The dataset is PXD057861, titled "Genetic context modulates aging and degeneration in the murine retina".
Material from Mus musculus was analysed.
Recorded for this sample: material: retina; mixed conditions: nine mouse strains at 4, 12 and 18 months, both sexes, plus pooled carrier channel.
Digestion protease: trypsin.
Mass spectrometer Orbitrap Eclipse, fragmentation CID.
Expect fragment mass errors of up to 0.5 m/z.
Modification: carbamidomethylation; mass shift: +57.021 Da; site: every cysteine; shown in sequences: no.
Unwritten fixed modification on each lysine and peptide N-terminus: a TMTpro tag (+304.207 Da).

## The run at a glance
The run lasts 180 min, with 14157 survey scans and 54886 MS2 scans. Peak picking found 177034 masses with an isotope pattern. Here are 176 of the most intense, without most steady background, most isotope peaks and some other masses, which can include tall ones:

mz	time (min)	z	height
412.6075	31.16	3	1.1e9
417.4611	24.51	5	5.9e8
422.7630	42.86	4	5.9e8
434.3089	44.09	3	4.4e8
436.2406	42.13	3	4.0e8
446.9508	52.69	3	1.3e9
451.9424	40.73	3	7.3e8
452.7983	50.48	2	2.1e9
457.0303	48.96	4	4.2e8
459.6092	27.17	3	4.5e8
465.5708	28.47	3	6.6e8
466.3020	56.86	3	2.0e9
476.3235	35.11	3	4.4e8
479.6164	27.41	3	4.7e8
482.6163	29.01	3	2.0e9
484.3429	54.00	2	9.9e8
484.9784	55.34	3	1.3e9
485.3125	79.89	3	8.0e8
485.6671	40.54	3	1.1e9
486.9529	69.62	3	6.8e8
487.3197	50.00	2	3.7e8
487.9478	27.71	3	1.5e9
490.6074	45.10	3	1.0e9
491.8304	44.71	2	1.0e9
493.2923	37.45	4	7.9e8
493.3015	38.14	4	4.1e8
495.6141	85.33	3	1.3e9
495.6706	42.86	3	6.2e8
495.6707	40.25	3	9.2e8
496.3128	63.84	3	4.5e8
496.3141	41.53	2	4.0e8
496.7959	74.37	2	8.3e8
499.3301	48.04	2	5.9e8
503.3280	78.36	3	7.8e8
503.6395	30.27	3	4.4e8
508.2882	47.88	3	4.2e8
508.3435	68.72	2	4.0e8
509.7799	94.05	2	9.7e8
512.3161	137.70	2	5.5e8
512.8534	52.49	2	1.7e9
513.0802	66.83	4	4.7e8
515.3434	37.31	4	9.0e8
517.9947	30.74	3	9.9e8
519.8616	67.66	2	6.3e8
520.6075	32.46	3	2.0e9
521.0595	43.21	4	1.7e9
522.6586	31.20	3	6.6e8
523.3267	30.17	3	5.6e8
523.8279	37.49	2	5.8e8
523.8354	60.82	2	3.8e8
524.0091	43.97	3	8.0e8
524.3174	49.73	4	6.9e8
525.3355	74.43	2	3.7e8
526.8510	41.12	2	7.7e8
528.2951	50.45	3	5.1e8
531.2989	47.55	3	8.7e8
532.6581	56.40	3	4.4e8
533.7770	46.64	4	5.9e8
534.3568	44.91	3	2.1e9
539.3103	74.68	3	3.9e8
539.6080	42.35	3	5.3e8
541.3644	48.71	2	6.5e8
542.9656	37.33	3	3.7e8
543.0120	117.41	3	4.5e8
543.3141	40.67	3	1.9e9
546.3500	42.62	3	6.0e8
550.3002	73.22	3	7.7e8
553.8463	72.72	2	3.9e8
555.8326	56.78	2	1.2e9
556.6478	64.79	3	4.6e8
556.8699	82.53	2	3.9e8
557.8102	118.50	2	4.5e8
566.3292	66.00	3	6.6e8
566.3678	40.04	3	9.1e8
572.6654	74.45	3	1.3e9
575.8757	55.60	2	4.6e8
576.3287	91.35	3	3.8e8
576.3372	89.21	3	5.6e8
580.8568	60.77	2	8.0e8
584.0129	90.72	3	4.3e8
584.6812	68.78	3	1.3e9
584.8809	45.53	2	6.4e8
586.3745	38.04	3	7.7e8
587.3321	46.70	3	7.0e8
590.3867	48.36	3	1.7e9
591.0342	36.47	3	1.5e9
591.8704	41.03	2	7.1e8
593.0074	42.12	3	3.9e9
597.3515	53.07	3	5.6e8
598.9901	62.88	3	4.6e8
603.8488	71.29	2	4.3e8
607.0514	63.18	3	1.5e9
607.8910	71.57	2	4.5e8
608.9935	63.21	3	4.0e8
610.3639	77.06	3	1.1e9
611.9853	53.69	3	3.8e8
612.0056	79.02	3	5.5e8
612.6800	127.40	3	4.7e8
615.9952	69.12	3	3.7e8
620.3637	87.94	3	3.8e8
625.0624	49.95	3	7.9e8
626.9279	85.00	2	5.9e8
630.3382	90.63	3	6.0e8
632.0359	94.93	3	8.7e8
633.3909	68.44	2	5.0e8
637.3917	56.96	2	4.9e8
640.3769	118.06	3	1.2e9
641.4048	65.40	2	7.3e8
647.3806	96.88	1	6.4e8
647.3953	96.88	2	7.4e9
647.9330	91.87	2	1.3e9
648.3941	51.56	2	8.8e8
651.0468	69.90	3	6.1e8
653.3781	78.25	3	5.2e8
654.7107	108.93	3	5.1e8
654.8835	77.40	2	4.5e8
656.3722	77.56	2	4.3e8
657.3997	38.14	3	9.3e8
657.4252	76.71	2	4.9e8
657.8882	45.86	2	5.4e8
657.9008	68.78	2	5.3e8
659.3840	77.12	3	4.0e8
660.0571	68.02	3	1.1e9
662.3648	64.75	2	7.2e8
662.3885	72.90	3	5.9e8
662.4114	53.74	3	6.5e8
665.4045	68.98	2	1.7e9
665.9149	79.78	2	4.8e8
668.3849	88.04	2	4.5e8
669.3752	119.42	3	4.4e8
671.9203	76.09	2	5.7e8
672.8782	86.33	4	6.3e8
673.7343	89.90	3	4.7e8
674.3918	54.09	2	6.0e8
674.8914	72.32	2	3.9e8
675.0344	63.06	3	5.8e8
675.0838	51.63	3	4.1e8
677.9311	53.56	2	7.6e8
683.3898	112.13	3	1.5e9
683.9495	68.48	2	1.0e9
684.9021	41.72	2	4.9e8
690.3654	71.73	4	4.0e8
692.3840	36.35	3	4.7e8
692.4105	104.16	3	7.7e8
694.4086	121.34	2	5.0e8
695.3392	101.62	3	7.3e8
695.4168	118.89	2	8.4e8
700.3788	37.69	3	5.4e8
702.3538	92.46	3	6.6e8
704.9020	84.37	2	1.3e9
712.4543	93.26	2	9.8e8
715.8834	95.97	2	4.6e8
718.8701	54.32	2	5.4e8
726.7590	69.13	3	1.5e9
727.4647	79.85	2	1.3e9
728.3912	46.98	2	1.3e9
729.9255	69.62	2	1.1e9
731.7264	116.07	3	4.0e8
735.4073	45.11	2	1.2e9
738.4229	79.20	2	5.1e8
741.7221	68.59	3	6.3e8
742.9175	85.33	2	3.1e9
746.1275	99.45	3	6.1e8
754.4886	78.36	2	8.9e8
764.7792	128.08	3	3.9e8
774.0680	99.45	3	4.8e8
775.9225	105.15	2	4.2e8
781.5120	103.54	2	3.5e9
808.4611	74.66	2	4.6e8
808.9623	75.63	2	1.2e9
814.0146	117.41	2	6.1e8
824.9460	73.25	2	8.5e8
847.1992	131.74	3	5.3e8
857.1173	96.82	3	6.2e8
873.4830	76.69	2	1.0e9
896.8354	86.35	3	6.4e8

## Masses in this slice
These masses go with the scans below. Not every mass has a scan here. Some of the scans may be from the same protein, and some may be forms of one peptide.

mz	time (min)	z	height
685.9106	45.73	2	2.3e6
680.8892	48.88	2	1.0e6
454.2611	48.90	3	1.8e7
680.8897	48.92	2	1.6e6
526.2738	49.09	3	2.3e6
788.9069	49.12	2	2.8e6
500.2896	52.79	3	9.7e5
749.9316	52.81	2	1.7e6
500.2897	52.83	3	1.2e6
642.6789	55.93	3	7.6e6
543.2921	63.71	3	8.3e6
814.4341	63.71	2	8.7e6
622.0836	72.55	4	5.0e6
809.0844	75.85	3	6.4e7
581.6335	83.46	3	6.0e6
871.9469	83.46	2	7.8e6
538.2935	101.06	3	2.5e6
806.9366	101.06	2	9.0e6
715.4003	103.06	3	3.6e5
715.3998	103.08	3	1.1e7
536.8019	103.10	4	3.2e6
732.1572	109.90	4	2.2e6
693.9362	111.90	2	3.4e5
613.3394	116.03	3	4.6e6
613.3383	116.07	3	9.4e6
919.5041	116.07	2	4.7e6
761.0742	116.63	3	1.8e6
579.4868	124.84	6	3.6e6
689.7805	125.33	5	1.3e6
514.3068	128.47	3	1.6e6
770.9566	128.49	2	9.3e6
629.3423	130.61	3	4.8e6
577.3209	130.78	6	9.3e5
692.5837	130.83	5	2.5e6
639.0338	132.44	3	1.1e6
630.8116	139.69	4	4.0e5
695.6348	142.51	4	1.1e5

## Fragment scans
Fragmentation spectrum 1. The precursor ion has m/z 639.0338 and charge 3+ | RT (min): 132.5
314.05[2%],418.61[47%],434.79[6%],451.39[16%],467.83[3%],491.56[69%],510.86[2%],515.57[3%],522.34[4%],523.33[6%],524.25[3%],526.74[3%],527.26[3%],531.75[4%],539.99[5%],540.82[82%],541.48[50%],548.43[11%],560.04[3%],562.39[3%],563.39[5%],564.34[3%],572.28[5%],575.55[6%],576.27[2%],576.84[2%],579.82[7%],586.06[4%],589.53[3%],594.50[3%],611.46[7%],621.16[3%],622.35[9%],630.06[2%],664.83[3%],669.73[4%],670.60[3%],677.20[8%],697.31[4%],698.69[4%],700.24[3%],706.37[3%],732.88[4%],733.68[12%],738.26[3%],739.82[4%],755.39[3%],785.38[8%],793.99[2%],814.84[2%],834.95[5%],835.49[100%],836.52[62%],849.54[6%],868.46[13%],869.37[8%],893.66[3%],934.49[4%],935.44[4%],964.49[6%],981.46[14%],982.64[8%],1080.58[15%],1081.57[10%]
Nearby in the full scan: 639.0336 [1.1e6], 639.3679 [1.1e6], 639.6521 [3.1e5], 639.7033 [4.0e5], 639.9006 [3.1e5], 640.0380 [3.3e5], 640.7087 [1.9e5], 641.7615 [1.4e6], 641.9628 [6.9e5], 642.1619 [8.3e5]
Leading candidate: FSITDLVPYSVTLR
Confidence: 90%
Alternative assignments: n/a
Peak identities:
* 418.61 = y7++
* 467.83 = y8++
* 491.56 = b6++
* 540.82 = b7++
* 835.49 = y7
* 836.52 = y7 isotope
* 868.46 = b5
* 869.37 = b5 isotope
* 934.49 = y8
* 981.46 = b6
* 982.64 = b6 isotope
* 1080.58 = b7
* 1081.57 = b7 isotope

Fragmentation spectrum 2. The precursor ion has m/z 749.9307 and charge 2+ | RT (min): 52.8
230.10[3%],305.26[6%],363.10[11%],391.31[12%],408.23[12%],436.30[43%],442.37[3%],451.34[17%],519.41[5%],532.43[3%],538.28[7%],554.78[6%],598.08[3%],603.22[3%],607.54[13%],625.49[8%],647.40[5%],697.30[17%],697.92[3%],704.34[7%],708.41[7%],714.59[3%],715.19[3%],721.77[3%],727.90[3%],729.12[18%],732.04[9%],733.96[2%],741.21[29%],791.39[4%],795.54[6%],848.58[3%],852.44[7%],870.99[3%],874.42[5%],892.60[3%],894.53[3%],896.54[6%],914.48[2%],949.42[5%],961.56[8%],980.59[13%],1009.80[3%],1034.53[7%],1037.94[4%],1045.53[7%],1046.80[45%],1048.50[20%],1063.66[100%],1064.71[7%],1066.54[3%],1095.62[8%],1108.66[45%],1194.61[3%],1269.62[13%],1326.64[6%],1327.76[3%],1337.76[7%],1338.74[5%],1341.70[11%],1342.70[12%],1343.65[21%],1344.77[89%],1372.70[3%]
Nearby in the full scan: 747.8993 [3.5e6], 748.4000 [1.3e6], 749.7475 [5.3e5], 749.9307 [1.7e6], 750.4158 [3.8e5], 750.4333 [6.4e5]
Leading candidate: MPNGSTGVK
Confidence: 99%
Alternative assignments: n/a
Peak identities:
* 408.23 = a1
* 436.30 = b1
* 451.34 = y1
* 607.54 = y3
* 647.40 = b3
* 704.34 = b4
* 708.41 = y4
* 741.21 = prec-H2O++
* 791.39 = b5
* 795.54 = y5
* 874.42 = b6-H2O
* 892.60 = b6
* 949.42 = b7
* 1045.53 = y8-H2O
* 1048.50 = b8
* 1063.66 = y8
* 1064.71 = y8 isotope

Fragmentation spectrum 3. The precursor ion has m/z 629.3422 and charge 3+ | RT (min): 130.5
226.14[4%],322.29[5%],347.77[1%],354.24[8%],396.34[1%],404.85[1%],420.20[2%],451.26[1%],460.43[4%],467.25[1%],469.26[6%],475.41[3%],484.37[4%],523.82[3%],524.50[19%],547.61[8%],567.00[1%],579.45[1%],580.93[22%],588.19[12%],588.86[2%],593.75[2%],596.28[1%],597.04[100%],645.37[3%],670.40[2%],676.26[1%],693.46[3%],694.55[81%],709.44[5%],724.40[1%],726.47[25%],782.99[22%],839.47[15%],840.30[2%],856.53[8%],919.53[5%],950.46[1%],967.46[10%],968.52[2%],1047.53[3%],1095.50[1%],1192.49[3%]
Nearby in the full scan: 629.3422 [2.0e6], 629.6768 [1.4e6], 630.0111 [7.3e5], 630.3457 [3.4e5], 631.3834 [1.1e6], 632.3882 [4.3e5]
Leading candidate: ELFPQQLEQFFR
Confidence: 99%
Alternative assignments: n/a
Peak identities:
* 322.29 = y2
* 460.43 = b5++
* 469.26 = y3
* 475.41 = y7-H2O++
* 484.37 = y7++
* 524.50 = b6++
* 580.93 = b7++
* 588.19 = y9-H2O++ or y9-NH3++
* 597.04 = y9++
* 645.37 = b8++
* 670.40 = y10++
* 694.55 = b3
* 726.47 = y5
* 782.99 = b10++
* 839.47 = y6
* 840.30 = y6 isotope
* 856.53 = b11++
* 919.53 = b5
* 967.46 = y7
* 968.52 = y7 isotope
* 1047.53 = b6
* 1192.49 = y9

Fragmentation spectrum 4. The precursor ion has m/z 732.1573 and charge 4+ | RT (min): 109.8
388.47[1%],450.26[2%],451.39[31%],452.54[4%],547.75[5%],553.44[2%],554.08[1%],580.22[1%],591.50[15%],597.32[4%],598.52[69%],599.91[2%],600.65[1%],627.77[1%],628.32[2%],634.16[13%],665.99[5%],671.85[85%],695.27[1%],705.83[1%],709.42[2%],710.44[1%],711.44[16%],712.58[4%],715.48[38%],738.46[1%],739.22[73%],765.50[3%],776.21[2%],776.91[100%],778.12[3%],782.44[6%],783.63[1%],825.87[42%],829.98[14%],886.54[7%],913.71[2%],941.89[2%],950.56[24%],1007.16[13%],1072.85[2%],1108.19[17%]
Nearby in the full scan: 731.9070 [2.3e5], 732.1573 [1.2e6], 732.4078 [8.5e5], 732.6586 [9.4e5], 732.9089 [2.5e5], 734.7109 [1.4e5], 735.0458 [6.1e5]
Leading candidate: KEEDGSSSTEIQLMAIFK
Confidence: 99%
Alternative assignments: n/a
Peak identities:
* 451.39 = y1
* 452.54 = y1 isotope
* 598.52 = y2
* 671.85 = b7++
* 709.42 = a1
* 711.44 = y3
* 712.58 = y3 isotope
* 782.44 = y4
* 783.63 = y4 isotope
* 829.98 = b10++
* 886.54 = b11++
* 950.56 = b12++
* 1007.16 = b13++
* 1108.19 = b15++

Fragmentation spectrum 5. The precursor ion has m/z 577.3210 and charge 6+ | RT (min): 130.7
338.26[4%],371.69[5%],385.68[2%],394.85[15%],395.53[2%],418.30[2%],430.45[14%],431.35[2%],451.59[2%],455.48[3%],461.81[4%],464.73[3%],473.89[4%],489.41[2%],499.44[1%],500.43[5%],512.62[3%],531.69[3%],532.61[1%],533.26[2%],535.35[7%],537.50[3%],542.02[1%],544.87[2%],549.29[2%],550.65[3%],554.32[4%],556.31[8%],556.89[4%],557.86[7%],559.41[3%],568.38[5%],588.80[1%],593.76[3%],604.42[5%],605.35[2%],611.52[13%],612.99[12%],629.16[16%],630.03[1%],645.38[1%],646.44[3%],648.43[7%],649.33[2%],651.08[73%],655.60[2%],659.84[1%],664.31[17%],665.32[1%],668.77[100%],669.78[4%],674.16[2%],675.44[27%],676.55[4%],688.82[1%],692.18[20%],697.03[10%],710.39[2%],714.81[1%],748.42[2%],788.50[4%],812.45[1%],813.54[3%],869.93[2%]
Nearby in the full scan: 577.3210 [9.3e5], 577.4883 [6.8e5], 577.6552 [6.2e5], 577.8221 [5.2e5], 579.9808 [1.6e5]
Leading candidate: IADALASAAGHLDDLPGALSALSDLHAHK
Confidence: 99%
Alternative assignments: n/a
Peak identities:
* 394.85 = b5++
* 418.30 = b1
* 430.45 = b6++
* 556.31 = y7++
* 604.42 = b3
* 605.35 = b3 isotope
* 612.99 = y8++
* 675.44 = b4
* 676.55 = b4 isotope
* 692.18 = y10++
* 788.50 = b5
* 813.54 = b14++

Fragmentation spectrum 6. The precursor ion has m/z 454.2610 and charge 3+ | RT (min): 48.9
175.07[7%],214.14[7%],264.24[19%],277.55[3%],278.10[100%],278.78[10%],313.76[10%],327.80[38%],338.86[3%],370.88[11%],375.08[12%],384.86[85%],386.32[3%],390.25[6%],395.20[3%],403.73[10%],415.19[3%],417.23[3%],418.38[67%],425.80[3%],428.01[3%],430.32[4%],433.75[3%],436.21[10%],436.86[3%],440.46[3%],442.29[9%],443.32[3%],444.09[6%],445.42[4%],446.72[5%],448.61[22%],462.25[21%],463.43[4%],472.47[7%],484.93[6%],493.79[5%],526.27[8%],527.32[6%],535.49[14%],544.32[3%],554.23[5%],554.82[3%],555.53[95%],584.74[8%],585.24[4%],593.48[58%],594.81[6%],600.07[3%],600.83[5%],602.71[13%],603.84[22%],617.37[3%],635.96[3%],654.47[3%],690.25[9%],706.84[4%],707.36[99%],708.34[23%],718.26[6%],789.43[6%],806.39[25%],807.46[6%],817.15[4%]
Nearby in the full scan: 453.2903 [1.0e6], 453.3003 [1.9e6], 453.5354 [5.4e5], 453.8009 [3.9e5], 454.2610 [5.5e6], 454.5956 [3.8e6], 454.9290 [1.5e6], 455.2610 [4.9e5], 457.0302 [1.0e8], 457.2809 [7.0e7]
Leading candidate: IHVNMSTVR
Confidence: 99%
Alternative assignments: n/a
Peak identities:
* 175.07 = y1
* 278.10 = b2++
* 327.80 = b3++
* 375.08 = y3
* 384.86 = b4++
* 403.73 = y7++
* 418.38 = b1
* 448.61 = prec-H2O+++
* 462.25 = y4
* 463.43 = y4 isotope
* 472.47 = y8++
* 493.79 = b6++
* 535.49 = b7-H2O++
* 544.32 = b7++
* 555.53 = b2
* 584.74 = b8-H2O++
* 593.48 = y5
* 654.47 = b3
* 707.36 = y6
* 708.34 = y6 isotope
* 806.39 = y7
* 807.46 = y7 isotope

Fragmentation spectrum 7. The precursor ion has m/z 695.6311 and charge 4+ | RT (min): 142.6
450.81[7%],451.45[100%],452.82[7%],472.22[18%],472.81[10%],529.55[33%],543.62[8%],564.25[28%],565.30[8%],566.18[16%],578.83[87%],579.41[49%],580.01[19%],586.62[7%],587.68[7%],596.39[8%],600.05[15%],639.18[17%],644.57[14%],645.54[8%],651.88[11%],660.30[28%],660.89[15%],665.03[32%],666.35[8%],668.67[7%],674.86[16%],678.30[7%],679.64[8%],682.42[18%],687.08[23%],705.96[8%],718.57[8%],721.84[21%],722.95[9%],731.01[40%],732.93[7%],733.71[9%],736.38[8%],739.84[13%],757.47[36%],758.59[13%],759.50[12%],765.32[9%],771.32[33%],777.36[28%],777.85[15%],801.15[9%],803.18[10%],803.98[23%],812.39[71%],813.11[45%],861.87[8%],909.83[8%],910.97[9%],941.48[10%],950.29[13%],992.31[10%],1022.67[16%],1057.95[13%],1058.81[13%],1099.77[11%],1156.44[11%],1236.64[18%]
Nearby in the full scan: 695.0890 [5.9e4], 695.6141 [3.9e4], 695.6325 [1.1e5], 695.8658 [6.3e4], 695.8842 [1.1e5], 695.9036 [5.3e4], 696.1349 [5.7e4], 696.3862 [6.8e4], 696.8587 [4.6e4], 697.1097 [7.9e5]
Leading candidate: LILLWNVYGDCDNYATLK
Confidence: 99%
Alternative assignments: n/a
Peak identities:
* 451.45 = y1
* 564.25 = y2
* 565.30 = y2 isotope
* 578.83 = b7++
* 665.03 = y3
* 731.01 = y10++
* 736.38 = y4
* 757.47 = b4
* 758.59 = b4 isotope
* 812.39 = y11++
* 861.87 = y12++
* 1022.67 = b14++
* 1057.95 = b15++

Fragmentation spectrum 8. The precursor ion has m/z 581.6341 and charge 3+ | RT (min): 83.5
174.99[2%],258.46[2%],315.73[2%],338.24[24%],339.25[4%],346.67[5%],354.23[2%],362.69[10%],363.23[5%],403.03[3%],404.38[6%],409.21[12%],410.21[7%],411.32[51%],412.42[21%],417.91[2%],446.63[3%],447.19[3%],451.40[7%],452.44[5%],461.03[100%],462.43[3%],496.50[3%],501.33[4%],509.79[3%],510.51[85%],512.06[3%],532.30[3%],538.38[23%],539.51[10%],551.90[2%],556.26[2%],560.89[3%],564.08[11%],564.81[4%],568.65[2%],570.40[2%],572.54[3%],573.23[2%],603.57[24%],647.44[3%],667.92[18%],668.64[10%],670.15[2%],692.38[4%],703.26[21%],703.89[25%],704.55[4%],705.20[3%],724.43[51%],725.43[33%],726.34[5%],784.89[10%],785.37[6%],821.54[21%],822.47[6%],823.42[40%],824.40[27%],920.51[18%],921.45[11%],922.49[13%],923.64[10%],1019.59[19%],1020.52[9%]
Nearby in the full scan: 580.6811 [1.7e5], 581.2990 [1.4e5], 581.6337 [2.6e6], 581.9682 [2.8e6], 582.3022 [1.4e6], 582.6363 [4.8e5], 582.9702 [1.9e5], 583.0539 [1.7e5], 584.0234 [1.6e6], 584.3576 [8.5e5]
Leading candidate: VCQEVVWEAYR
Confidence: 99%
Alternative assignments: n/a
Peak identities:
* 338.24 = y2
* 362.69 = y5++
* 404.38 = b1
* 409.21 = y3
* 411.32 = b4++
* 461.03 = b5++
* 501.33 = b6-H2O++
* 510.51 = b6++
* 538.38 = y4
* 539.51 = y4 isotope
* 603.57 = b7++
* 667.92 = b8++
* 692.38 = b3
* 703.26 = b9++
* 724.43 = y5
* 784.89 = b10++
* 821.54 = b4
* 822.47 = b4 isotope
* 823.42 = y6
* 824.40 = y6 isotope
* 920.51 = b5
* 921.45 = b5 isotope
* 922.49 = y7
* 1019.59 = b6
* 1020.52 = b6 isotope

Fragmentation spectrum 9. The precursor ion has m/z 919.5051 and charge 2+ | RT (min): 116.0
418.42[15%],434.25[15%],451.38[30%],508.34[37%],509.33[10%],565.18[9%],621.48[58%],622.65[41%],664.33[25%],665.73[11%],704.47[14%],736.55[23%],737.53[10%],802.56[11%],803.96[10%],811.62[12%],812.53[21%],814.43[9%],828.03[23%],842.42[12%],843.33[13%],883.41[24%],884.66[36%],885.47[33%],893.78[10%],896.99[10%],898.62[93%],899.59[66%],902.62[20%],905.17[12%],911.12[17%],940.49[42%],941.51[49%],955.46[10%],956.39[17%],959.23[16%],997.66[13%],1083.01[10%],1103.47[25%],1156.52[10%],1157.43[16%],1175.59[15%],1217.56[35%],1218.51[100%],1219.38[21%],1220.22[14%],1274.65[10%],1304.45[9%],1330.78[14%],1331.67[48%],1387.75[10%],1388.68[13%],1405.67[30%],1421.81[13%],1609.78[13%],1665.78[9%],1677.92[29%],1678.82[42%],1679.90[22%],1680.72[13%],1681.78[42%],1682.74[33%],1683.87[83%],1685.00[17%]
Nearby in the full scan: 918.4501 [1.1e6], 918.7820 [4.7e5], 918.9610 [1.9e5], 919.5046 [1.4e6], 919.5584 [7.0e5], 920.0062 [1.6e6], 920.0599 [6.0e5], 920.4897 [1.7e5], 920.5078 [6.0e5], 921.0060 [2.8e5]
Leading candidate: ETFCLFDIGK
Confidence: 99%
Alternative assignments: n/a
Peak identities:
* 434.25 = b1
* 451.38 = y1
* 508.34 = y2
* 509.33 = y2 isotope
* 621.48 = y3
* 664.33 = b3-H2O
* 736.55 = y4
* 737.53 = y4 isotope
* 814.43 = a4
* 842.42 = b4
* 883.41 = y5
* 955.46 = b5
* 1156.52 = y7
* 1217.56 = b7
* 1330.78 = b8
* 1387.75 = b9

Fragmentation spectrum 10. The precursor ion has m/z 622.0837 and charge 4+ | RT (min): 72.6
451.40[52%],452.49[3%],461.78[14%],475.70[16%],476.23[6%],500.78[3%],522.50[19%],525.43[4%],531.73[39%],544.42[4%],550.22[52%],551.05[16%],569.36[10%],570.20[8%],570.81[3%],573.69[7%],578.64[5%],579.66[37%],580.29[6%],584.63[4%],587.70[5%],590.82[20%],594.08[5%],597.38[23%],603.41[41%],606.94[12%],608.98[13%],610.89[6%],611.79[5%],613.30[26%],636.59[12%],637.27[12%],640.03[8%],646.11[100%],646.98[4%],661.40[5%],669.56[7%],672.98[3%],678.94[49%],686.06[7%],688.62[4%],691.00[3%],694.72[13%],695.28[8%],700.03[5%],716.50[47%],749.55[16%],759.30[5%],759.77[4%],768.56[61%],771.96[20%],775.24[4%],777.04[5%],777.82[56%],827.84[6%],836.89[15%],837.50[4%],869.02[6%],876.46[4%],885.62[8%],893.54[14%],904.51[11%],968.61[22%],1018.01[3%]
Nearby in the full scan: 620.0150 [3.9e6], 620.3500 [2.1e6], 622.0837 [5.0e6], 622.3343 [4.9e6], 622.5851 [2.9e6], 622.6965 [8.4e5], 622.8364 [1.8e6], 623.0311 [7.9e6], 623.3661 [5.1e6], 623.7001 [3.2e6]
Leading candidate: TYFPHFDVSHGSAQVKG
Confidence: 99%
Alternative assignments: n/a
Peak identities:
* 475.70 = b5++ or y7++
* 531.73 = b11+++
* 544.42 = y8++
* 569.36 = b2
* 590.82 = y14+++
* 606.94 = b7++
* 637.27 = y10++
* 640.03 = y15+++
* 695.28 = y11++
* 700.03 = b9++
* 716.50 = b3
* 768.56 = y12++ or b10++
* 836.89 = y13++
* 885.62 = y14++
* 893.54 = y6

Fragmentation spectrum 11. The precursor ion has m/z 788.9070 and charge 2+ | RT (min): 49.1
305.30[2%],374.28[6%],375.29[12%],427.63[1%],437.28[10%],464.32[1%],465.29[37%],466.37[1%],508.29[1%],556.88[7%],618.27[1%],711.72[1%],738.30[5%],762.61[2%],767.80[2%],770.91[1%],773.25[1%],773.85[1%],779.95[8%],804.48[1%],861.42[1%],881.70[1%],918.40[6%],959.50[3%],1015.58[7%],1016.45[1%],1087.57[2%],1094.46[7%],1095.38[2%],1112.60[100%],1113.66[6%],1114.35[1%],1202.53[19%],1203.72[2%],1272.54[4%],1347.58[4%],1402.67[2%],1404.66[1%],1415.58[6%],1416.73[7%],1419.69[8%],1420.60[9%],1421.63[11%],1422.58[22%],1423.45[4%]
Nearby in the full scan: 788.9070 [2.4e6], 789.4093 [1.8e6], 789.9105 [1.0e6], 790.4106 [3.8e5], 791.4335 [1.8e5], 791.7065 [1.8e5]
Leading candidate: CPPGGSVQDSLR
Confidence: 99%
Alternative assignments: n/a
Peak identities:
* 375.29 = y3
* 437.28 = a1
* 465.29 = b1
* 466.37 = b1 isotope
* 556.88 = y11++
* 779.95 = prec-H2O++
* 918.40 = y9
* 959.50 = b7
* 1015.58 = y10
* 1016.45 = y10 isotope
* 1087.57 = b8
* 1094.46 = y11-H2O
* 1095.38 = y11-H2O isotope
* 1112.60 = y11
* 1113.66 = y11 isotope
* 1202.53 = b9
* 1203.72 = b9 isotope
* 1272.54 = b10-NH3

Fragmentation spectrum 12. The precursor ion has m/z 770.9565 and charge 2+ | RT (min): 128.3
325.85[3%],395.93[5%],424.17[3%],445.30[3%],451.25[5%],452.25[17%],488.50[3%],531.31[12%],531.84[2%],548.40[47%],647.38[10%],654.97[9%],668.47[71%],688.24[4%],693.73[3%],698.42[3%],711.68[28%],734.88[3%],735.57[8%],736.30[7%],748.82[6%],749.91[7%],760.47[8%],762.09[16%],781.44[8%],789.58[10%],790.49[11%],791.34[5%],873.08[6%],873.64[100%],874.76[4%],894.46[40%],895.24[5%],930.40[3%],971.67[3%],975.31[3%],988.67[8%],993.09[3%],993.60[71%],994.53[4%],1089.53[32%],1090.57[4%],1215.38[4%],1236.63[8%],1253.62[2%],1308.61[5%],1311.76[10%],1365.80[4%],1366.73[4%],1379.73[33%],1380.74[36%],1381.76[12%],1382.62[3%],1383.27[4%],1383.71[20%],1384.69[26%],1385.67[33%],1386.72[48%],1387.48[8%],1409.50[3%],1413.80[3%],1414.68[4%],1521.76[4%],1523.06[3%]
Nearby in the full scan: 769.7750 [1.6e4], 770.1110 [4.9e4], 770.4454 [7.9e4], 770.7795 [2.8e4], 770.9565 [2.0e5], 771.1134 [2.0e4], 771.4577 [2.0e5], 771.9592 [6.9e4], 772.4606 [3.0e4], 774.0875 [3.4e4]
Leading candidate: FTDLLVPYLR
Confidence: 99%
Alternative assignments: n/a
Peak identities:
* 424.17 = a1
* 451.25 = y3
* 452.25 = b1
* 531.31 = y4-NH3
* 548.40 = y4
* 647.38 = y5
* 668.47 = b3
* 760.47 = y6
* 762.09 = prec-H2O++
* 781.44 = b4
* 873.64 = y7
* 874.76 = y7 isotope
* 894.46 = b5
* 971.67 = y8-NH3
* 988.67 = y8
* 993.60 = b6
* 994.53 = b6 isotope
* 1089.53 = y9
* 1253.62 = b8
* 1366.73 = b9

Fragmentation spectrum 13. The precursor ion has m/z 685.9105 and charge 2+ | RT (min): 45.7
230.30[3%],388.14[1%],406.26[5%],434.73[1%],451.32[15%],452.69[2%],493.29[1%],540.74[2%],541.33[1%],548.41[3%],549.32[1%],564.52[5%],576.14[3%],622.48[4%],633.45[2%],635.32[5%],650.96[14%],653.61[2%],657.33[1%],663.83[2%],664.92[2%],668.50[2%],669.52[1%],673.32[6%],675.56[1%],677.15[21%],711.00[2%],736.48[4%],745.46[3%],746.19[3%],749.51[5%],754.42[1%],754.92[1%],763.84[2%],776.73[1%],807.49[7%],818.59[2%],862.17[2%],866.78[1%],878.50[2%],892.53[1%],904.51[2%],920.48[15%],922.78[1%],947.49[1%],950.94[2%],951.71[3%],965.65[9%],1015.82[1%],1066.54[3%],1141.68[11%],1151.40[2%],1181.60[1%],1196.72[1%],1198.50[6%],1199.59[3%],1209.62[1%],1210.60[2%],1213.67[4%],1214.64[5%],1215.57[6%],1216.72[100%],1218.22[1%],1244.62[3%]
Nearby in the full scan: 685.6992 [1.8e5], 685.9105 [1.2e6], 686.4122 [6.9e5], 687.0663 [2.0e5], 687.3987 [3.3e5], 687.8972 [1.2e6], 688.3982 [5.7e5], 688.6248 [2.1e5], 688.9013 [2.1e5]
Leading candidate: TSENALK
Confidence: 99%
Alternative assignments: n/a
Peak identities:
* 406.26 = b1
* 451.32 = y1
* 564.52 = y2
* 622.48 = b3
* 635.32 = y3
* 677.15 = prec-H2O++
* 736.48 = b4
* 749.51 = y4
* 807.49 = b5
* 878.50 = y5
* 920.48 = b6
* 965.65 = y6

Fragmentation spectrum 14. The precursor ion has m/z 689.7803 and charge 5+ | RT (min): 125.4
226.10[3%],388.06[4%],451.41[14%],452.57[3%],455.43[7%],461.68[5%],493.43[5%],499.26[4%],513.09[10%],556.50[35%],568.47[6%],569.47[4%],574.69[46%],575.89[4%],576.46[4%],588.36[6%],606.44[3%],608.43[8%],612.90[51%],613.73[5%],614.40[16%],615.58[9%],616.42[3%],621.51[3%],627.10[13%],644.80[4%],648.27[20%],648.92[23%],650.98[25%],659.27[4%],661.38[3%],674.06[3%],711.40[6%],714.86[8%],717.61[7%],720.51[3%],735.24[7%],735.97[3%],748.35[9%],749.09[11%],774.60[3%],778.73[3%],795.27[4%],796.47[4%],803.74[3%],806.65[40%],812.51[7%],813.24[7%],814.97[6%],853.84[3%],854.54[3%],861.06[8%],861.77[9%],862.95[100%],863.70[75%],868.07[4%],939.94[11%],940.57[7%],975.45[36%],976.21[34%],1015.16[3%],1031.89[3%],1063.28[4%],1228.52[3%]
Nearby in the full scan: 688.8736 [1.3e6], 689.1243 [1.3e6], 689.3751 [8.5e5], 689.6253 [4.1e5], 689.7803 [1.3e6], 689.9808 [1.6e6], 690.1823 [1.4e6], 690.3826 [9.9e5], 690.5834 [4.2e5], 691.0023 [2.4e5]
Leading candidate: VADALASAAGHLDDLPGALSALSDLHAHK
Confidence: 99%
Alternative assignments: n/a
Peak identities:
* 451.41 = y1
* 452.57 = y1 isotope
* 455.43 = y5++
* 513.09 = y6++
* 556.50 = y7++
* 574.69 = y14+++
* 588.36 = y2
* 612.90 = y8++
* 648.27 = y9++
* 661.38 = b4
* 748.35 = y11++
* 749.09 = b13++
* 774.60 = b5
* 796.47 = y4
* 806.65 = b14++
* 812.51 = y13++
* 861.06 = y14++
* 862.95 = b15++
* 939.94 = b17++
* 975.45 = b18++ or y16++

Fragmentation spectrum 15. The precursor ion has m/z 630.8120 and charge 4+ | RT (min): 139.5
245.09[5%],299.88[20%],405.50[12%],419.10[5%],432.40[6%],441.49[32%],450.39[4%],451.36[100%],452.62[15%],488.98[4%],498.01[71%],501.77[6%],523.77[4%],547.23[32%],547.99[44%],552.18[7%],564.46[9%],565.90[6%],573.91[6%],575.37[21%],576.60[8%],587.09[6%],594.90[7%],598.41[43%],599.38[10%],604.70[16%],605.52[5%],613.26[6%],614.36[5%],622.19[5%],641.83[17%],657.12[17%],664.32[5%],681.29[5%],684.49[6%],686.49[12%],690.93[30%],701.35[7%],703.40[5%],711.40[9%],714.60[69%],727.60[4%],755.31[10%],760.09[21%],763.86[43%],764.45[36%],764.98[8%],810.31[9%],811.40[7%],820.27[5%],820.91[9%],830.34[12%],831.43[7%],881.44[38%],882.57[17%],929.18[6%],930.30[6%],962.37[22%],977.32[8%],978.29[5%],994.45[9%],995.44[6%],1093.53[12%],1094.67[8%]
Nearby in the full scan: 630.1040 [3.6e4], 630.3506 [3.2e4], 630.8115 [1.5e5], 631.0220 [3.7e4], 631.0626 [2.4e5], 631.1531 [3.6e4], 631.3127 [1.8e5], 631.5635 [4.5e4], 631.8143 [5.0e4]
Leading candidate: NFDEALVDYFCDEFK
Confidence: 99%
Alternative assignments: n/a
Peak identities:
* 299.88 = y2++
* 419.10 = b1
* 441.49 = b5++
* 451.36 = y1
* 498.01 = b6++
* 501.77 = y5++
* 547.23 = b7++
* 575.37 = y6++
* 598.41 = y2
* 599.38 = y2 isotope
* 604.70 = b8++
* 657.12 = y7++
* 664.32 = b3-NH3
* 681.29 = b3
* 686.49 = b9++
* 714.60 = y8++
* 727.60 = y3
* 760.09 = b10++
* 763.86 = y9++
* 810.31 = b4
* 881.44 = b5
* 882.57 = b5 isotope
* 962.37 = b13++
* 994.45 = b6
* 995.44 = b6 isotope
* 1093.53 = b7
* 1094.67 = b7 isotope

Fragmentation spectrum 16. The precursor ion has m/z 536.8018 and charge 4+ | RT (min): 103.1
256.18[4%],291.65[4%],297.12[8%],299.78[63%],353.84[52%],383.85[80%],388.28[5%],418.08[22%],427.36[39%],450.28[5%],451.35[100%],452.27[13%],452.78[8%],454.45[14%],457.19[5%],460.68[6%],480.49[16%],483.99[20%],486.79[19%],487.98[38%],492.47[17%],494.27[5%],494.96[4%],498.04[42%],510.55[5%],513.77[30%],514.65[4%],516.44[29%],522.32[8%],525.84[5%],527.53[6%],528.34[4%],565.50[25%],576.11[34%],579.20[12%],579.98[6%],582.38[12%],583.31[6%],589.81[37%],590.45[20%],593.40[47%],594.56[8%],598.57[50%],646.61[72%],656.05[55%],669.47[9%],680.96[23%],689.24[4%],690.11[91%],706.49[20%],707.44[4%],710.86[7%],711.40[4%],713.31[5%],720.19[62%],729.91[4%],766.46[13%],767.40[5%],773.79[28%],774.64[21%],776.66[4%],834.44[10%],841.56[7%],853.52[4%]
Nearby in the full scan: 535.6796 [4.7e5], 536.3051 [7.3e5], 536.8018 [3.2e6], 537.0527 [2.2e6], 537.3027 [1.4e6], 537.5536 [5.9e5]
Leading candidate: GCALQCAILSPAFK
Confidence: 99%
Alternative assignments: n/a
Peak identities:
* 299.78 = y2++
* 383.85 = y4++
* 427.36 = y5++
* 451.35 = y1
* 452.27 = y1 isotope
* 483.99 = y6++
* 494.27 = a2
* 522.32 = b2
* 565.50 = a3
* 576.11 = y8++
* 589.81 = b8++
* 593.40 = b3
* 594.56 = b3 isotope
* 598.57 = y2
* 646.61 = b9++
* 656.05 = y9++
* 669.47 = y3
* 680.96 = b10-H2O++
* 690.11 = b10++
* 706.49 = b4
* 707.44 = b4 isotope
* 720.19 = y10++
* 766.46 = y4
* 767.40 = y4 isotope
* 776.66 = y11++
* 834.44 = b5
* 853.52 = y5

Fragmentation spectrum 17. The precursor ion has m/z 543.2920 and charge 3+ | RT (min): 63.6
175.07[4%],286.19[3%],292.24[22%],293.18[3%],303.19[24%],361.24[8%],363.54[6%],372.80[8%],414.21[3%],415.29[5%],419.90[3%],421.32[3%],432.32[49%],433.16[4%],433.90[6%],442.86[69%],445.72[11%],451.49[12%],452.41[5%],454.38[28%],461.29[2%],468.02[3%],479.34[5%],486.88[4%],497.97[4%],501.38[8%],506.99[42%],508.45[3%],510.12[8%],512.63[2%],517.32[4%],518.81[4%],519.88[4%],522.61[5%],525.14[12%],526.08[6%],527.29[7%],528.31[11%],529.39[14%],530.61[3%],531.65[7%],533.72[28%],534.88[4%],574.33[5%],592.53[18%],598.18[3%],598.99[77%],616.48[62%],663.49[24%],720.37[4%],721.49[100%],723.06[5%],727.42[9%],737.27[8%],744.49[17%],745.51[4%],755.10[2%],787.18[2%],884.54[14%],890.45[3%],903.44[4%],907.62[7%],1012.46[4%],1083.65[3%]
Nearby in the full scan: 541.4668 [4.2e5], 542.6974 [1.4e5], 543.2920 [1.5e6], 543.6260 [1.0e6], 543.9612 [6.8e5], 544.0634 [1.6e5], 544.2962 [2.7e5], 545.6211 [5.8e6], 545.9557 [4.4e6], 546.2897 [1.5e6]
Leading candidate: SSLEYQALEQR
Confidence: 99%
Alternative assignments: n/a
Peak identities:
* 286.19 = y2-NH3
* 303.19 = y2
* 361.24 = b4++
* 372.80 = y6++
* 415.29 = y3-NH3
* 432.32 = y3
* 433.16 = y3 isotope
* 442.86 = b5++
* 451.49 = a2
* 454.38 = y7++
* 479.34 = b2
* 506.99 = b6++
* 518.81 = y8++
* 528.31 = y4-NH3
* 592.53 = b3
* 598.99 = b8++
* 616.48 = y5
* 663.49 = b9++
* 721.49 = b4
* 727.42 = b10++ or y6-NH3
* 744.49 = y6
* 745.51 = y6 isotope
* 884.54 = b5
* 907.62 = y7
* 1083.65 = b7

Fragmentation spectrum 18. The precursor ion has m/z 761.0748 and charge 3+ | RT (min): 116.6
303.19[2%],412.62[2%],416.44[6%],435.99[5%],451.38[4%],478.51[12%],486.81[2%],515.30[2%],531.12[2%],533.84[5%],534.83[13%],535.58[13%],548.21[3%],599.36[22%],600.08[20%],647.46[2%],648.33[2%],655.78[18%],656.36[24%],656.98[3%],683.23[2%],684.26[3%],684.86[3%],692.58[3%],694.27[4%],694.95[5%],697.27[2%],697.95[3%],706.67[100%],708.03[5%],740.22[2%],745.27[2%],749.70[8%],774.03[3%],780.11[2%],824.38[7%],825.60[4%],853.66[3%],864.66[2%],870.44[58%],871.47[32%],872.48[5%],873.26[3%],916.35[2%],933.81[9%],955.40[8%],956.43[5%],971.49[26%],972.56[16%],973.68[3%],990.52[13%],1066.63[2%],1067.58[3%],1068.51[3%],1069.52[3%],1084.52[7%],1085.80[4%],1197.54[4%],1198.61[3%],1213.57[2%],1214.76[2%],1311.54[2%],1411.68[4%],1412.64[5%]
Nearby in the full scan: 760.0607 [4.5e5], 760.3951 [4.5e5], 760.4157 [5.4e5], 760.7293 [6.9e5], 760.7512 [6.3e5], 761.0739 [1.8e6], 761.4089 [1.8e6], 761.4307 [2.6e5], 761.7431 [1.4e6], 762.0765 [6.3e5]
Leading candidate: STPYAMLELTPEEVIQR
Confidence: 99%
Alternative assignments: n/a
Peak identities:
* 303.19 = y2
* 478.51 = b6++
* 515.30 = y4
* 599.36 = b8++
* 655.78 = b9++
* 706.67 = b10++
* 824.38 = b5
* 870.44 = y7
* 871.47 = y7 isotope
* 933.81 = b14++
* 955.40 = b6
* 956.43 = b6 isotope
* 971.49 = y8
* 972.56 = y8 isotope
* 990.52 = b15++
* 1067.58 = y9-NH3
* 1068.51 = b7
* 1069.52 = b7 isotope
* 1084.52 = y9
* 1197.54 = b8
* 1198.61 = b8 isotope
* 1213.57 = y10
* 1411.68 = b10

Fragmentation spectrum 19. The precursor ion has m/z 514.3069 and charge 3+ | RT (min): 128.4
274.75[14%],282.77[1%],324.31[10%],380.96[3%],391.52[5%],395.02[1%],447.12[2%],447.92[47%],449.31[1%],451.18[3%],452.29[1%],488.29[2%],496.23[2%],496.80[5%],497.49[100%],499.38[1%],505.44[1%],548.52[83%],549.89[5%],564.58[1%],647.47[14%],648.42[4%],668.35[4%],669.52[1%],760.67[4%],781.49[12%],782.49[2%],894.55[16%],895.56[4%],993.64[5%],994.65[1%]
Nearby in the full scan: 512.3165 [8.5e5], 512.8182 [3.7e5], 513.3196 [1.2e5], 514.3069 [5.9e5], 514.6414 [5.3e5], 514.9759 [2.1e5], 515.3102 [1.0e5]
The same neutral mass as scan 12, at another charge and at about the same time. Recurring here: scan 12's b3, b4, b5, b6, y3, y4, y5 and y6.
Leading candidate: FTDLLVPYLR
Confidence: 99%
Alternative assignments: n/a
Peak identities:
* 274.75 = y4++
* 324.31 = y5++
* 380.96 = y6++
* 447.92 = b5++
* 451.18 = y3
* 488.29 = b6-H2O++
* 497.49 = b6++
* 548.52 = y4
* 647.47 = y5
* 648.42 = y5 isotope
* 668.35 = b3
* 669.52 = b3 isotope
* 760.67 = y6
* 781.49 = b4
* 782.49 = b4 isotope
* 894.55 = b5
* 895.56 = b5 isotope
* 993.64 = b6
* 994.65 = b6 isotope

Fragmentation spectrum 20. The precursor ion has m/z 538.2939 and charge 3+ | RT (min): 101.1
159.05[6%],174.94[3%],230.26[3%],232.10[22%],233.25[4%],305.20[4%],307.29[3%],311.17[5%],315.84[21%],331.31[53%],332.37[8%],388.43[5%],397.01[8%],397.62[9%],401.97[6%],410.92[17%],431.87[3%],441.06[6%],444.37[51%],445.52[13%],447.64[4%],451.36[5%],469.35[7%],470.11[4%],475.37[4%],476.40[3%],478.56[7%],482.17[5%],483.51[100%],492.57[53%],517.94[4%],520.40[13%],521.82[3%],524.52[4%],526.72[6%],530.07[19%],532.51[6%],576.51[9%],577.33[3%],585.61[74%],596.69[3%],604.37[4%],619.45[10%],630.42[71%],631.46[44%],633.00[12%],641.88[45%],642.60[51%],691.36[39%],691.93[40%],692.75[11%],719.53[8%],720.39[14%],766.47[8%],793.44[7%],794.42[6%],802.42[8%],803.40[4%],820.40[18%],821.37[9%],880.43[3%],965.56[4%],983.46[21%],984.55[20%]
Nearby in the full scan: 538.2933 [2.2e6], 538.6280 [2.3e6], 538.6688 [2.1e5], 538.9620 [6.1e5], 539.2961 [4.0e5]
Leading candidate: GIEDTYWLVGR
Confidence: 99%
Alternative assignments: n/a
Peak identities:
* 159.05 = W immonium
* 232.10 = y2
* 315.84 = y5++
* 331.31 = y3
* 397.62 = y6++
* 410.92 = b5++
* 444.37 = y4
* 445.52 = y4 isotope
* 475.37 = b2
* 483.51 = b6-H2O++
* 492.57 = b6++
* 576.51 = b7-H2O++ or a3
* 585.61 = b7++
* 604.37 = b3
* 630.42 = y5
* 633.00 = b8-H2O++
* 641.88 = b8++
* 691.36 = b9++
* 719.53 = b4
* 793.44 = y6
* 802.42 = b5-H2O
* 803.40 = b5-H2O isotope
* 820.40 = b5
* 821.37 = b5 isotope
* 983.46 = b6

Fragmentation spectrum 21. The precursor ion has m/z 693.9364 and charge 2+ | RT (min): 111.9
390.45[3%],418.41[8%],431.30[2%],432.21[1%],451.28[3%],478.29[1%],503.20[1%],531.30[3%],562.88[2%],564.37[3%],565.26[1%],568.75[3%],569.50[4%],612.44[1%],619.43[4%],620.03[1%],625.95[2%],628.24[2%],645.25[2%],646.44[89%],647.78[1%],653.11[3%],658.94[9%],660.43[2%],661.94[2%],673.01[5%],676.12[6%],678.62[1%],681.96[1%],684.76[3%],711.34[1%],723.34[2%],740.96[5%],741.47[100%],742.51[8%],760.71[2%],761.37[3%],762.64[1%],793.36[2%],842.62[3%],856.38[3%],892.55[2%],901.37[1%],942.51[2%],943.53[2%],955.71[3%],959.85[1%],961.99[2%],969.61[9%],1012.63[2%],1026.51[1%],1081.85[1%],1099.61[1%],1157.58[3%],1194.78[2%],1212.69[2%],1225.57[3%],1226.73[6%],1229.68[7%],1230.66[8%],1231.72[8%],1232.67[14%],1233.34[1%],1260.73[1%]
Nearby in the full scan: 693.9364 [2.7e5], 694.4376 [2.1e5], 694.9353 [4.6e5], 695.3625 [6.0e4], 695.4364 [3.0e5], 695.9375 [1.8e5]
Leading candidate: LLDPVLGSLR
Confidence: 99%
Alternative assignments: n/a
Peak identities:
* 390.45 = a1
* 418.41 = b1
* 531.30 = b2
* 646.44 = b3
* 741.47 = y7
* 742.51 = y7 isotope
* 842.62 = b5
* 856.38 = y8
* 955.71 = b6
* 969.61 = y9
* 1212.69 = b9

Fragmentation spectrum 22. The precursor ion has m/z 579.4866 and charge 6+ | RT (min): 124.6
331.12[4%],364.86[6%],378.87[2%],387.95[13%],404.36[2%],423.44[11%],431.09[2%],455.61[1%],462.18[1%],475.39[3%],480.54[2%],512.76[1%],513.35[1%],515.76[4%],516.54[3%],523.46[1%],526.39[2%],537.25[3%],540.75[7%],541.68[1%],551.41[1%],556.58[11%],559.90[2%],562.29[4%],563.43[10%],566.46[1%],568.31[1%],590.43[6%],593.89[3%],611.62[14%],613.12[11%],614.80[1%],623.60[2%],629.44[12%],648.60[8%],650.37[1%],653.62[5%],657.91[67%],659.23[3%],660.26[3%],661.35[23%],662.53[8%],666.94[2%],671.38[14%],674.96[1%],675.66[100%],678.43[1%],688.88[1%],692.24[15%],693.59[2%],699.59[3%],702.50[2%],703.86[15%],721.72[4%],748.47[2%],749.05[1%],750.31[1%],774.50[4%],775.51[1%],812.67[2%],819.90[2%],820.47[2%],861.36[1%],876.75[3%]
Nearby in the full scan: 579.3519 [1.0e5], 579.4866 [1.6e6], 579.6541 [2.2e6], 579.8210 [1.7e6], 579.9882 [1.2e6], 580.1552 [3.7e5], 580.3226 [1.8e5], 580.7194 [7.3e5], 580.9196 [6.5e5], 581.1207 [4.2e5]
Leading candidate: VADALANAAGHLDDLPGALSALSDLHAHK
Confidence: 99%
Alternative assignments: n/a
Peak identities:
* 387.95 = b5++
* 404.36 = b1
* 423.44 = b6++
* 475.39 = b2
* 556.58 = y7++
* 562.29 = a3
* 590.43 = b3
* 613.12 = y8++
* 648.60 = b11++ or y9++
* 661.35 = b4
* 662.53 = b4 isotope
* 692.24 = y10++
* 748.47 = y11++
* 774.50 = b5
* 775.51 = b5 isotope
* 812.67 = y13++

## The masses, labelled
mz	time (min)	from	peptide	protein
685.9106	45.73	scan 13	TSENALK	Hspa4l
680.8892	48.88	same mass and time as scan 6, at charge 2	IHVNMSTVR	Gucy2e
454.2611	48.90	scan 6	IHVNMSTVR	Gucy2e
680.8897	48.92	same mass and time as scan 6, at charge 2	IHVNMSTVR	Gucy2e
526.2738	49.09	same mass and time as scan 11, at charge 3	CPPGGSVQDSLR	Gucy2e
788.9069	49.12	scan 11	CPPGGSVQDSLR	Gucy2e
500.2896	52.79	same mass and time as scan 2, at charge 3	MPNGSTGVK	Hspa4l
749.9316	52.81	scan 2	MPNGSTGVK	Hspa4l
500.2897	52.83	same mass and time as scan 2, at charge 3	MPNGSTGVK	Hspa4l
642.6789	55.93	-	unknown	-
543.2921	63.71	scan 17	SSLEYQALEQR	Impg1
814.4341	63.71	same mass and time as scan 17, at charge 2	SSLEYQALEQR	Impg1
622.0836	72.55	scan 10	TYFPHFDVSHGSAQVKG	Hba (or a close relative)
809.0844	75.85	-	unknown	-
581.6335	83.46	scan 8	VCQEVVWEAYR	Impg1
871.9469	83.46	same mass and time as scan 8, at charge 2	VCQEVVWEAYR	Impg1
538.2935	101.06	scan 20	GIEDTYWLVGR	Gucy2e
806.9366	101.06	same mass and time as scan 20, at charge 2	GIEDTYWLVGR	Gucy2e
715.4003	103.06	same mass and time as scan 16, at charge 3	GCALQCAILSPAFK	Hspa4l (or a close relative)
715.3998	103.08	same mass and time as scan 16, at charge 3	GCALQCAILSPAFK	Hspa4l (or a close relative)
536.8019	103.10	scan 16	GCALQCAILSPAFK	Hspa4l (or a close relative)
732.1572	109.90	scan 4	KEEDGSSSTEIQLMAIFK	Impg1
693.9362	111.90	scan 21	LLDPVLGSLR	Gucy2e
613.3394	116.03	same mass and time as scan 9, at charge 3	ETFCLFDIGK	Impg1
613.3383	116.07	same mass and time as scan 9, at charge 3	ETFCLFDIGK	Impg1
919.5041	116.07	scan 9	ETFCLFDIGK	Impg1
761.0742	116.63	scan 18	STPYAMLELTPEEVIQR	Gucy2e
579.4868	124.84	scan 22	VADALANAAGHLDDLPGALSALSDLHAHK	a variant or close relative of Hba
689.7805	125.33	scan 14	VADALASAAGHLDDLPGALSALSDLHAHK	Hba (or a close relative)
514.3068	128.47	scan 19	FTDLLVPYLR	Impg1
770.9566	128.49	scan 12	FTDLLVPYLR	Impg1
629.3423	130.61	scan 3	ELFPQQLEQFFR	Ca14
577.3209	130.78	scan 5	IADALASAAGHLDDLPGALSALSDLHAHK	a variant or close relative of Hba
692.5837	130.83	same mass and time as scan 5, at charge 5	IADALASAAGHLDDLPGALSALSDLHAHK	a variant or close relative of Hba
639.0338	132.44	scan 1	FSITDLVPYSVTLR	Hspa4l
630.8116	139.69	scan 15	NFDEALVDYFCDEFK	Hspa4l
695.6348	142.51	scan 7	LILLWNVYGDCDNYATLK	Snrnp40

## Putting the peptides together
- Scans 1, 2, 13, 15 and 16: 5 peptides of Heat shock 70 kDa protein 4L (Hspa4l, P48722). These scans cover residues 94-102, 128-134, 235-249, 375-388 and 392-405 of its 838 residues. 1 of the peptides could also come from a close relative.
- Scans 4, 8, 9, 12, 17 and 19: 5 peptides of Interphotoreceptor matrix proteoglycan 1 (Impg1, Q8R1W8). These scans cover residues 100-110, 132-141, 295-312 and 598-618 of its 798 residues.
- Scans 5, 10, 14 and 22: 4 peptides of Hemoglobin subunit alpha (Hba, P01942) or of its close relatives.
- Scans 6, 11, 18, 20 and 21: 5 peptides of Retinal guanylyl cyclase 1 (Gucy2e, P52785). These scans cover residues 318-329, 422-431, 746-762, 1021-1029 and 1052-1062 of its 1108 residues.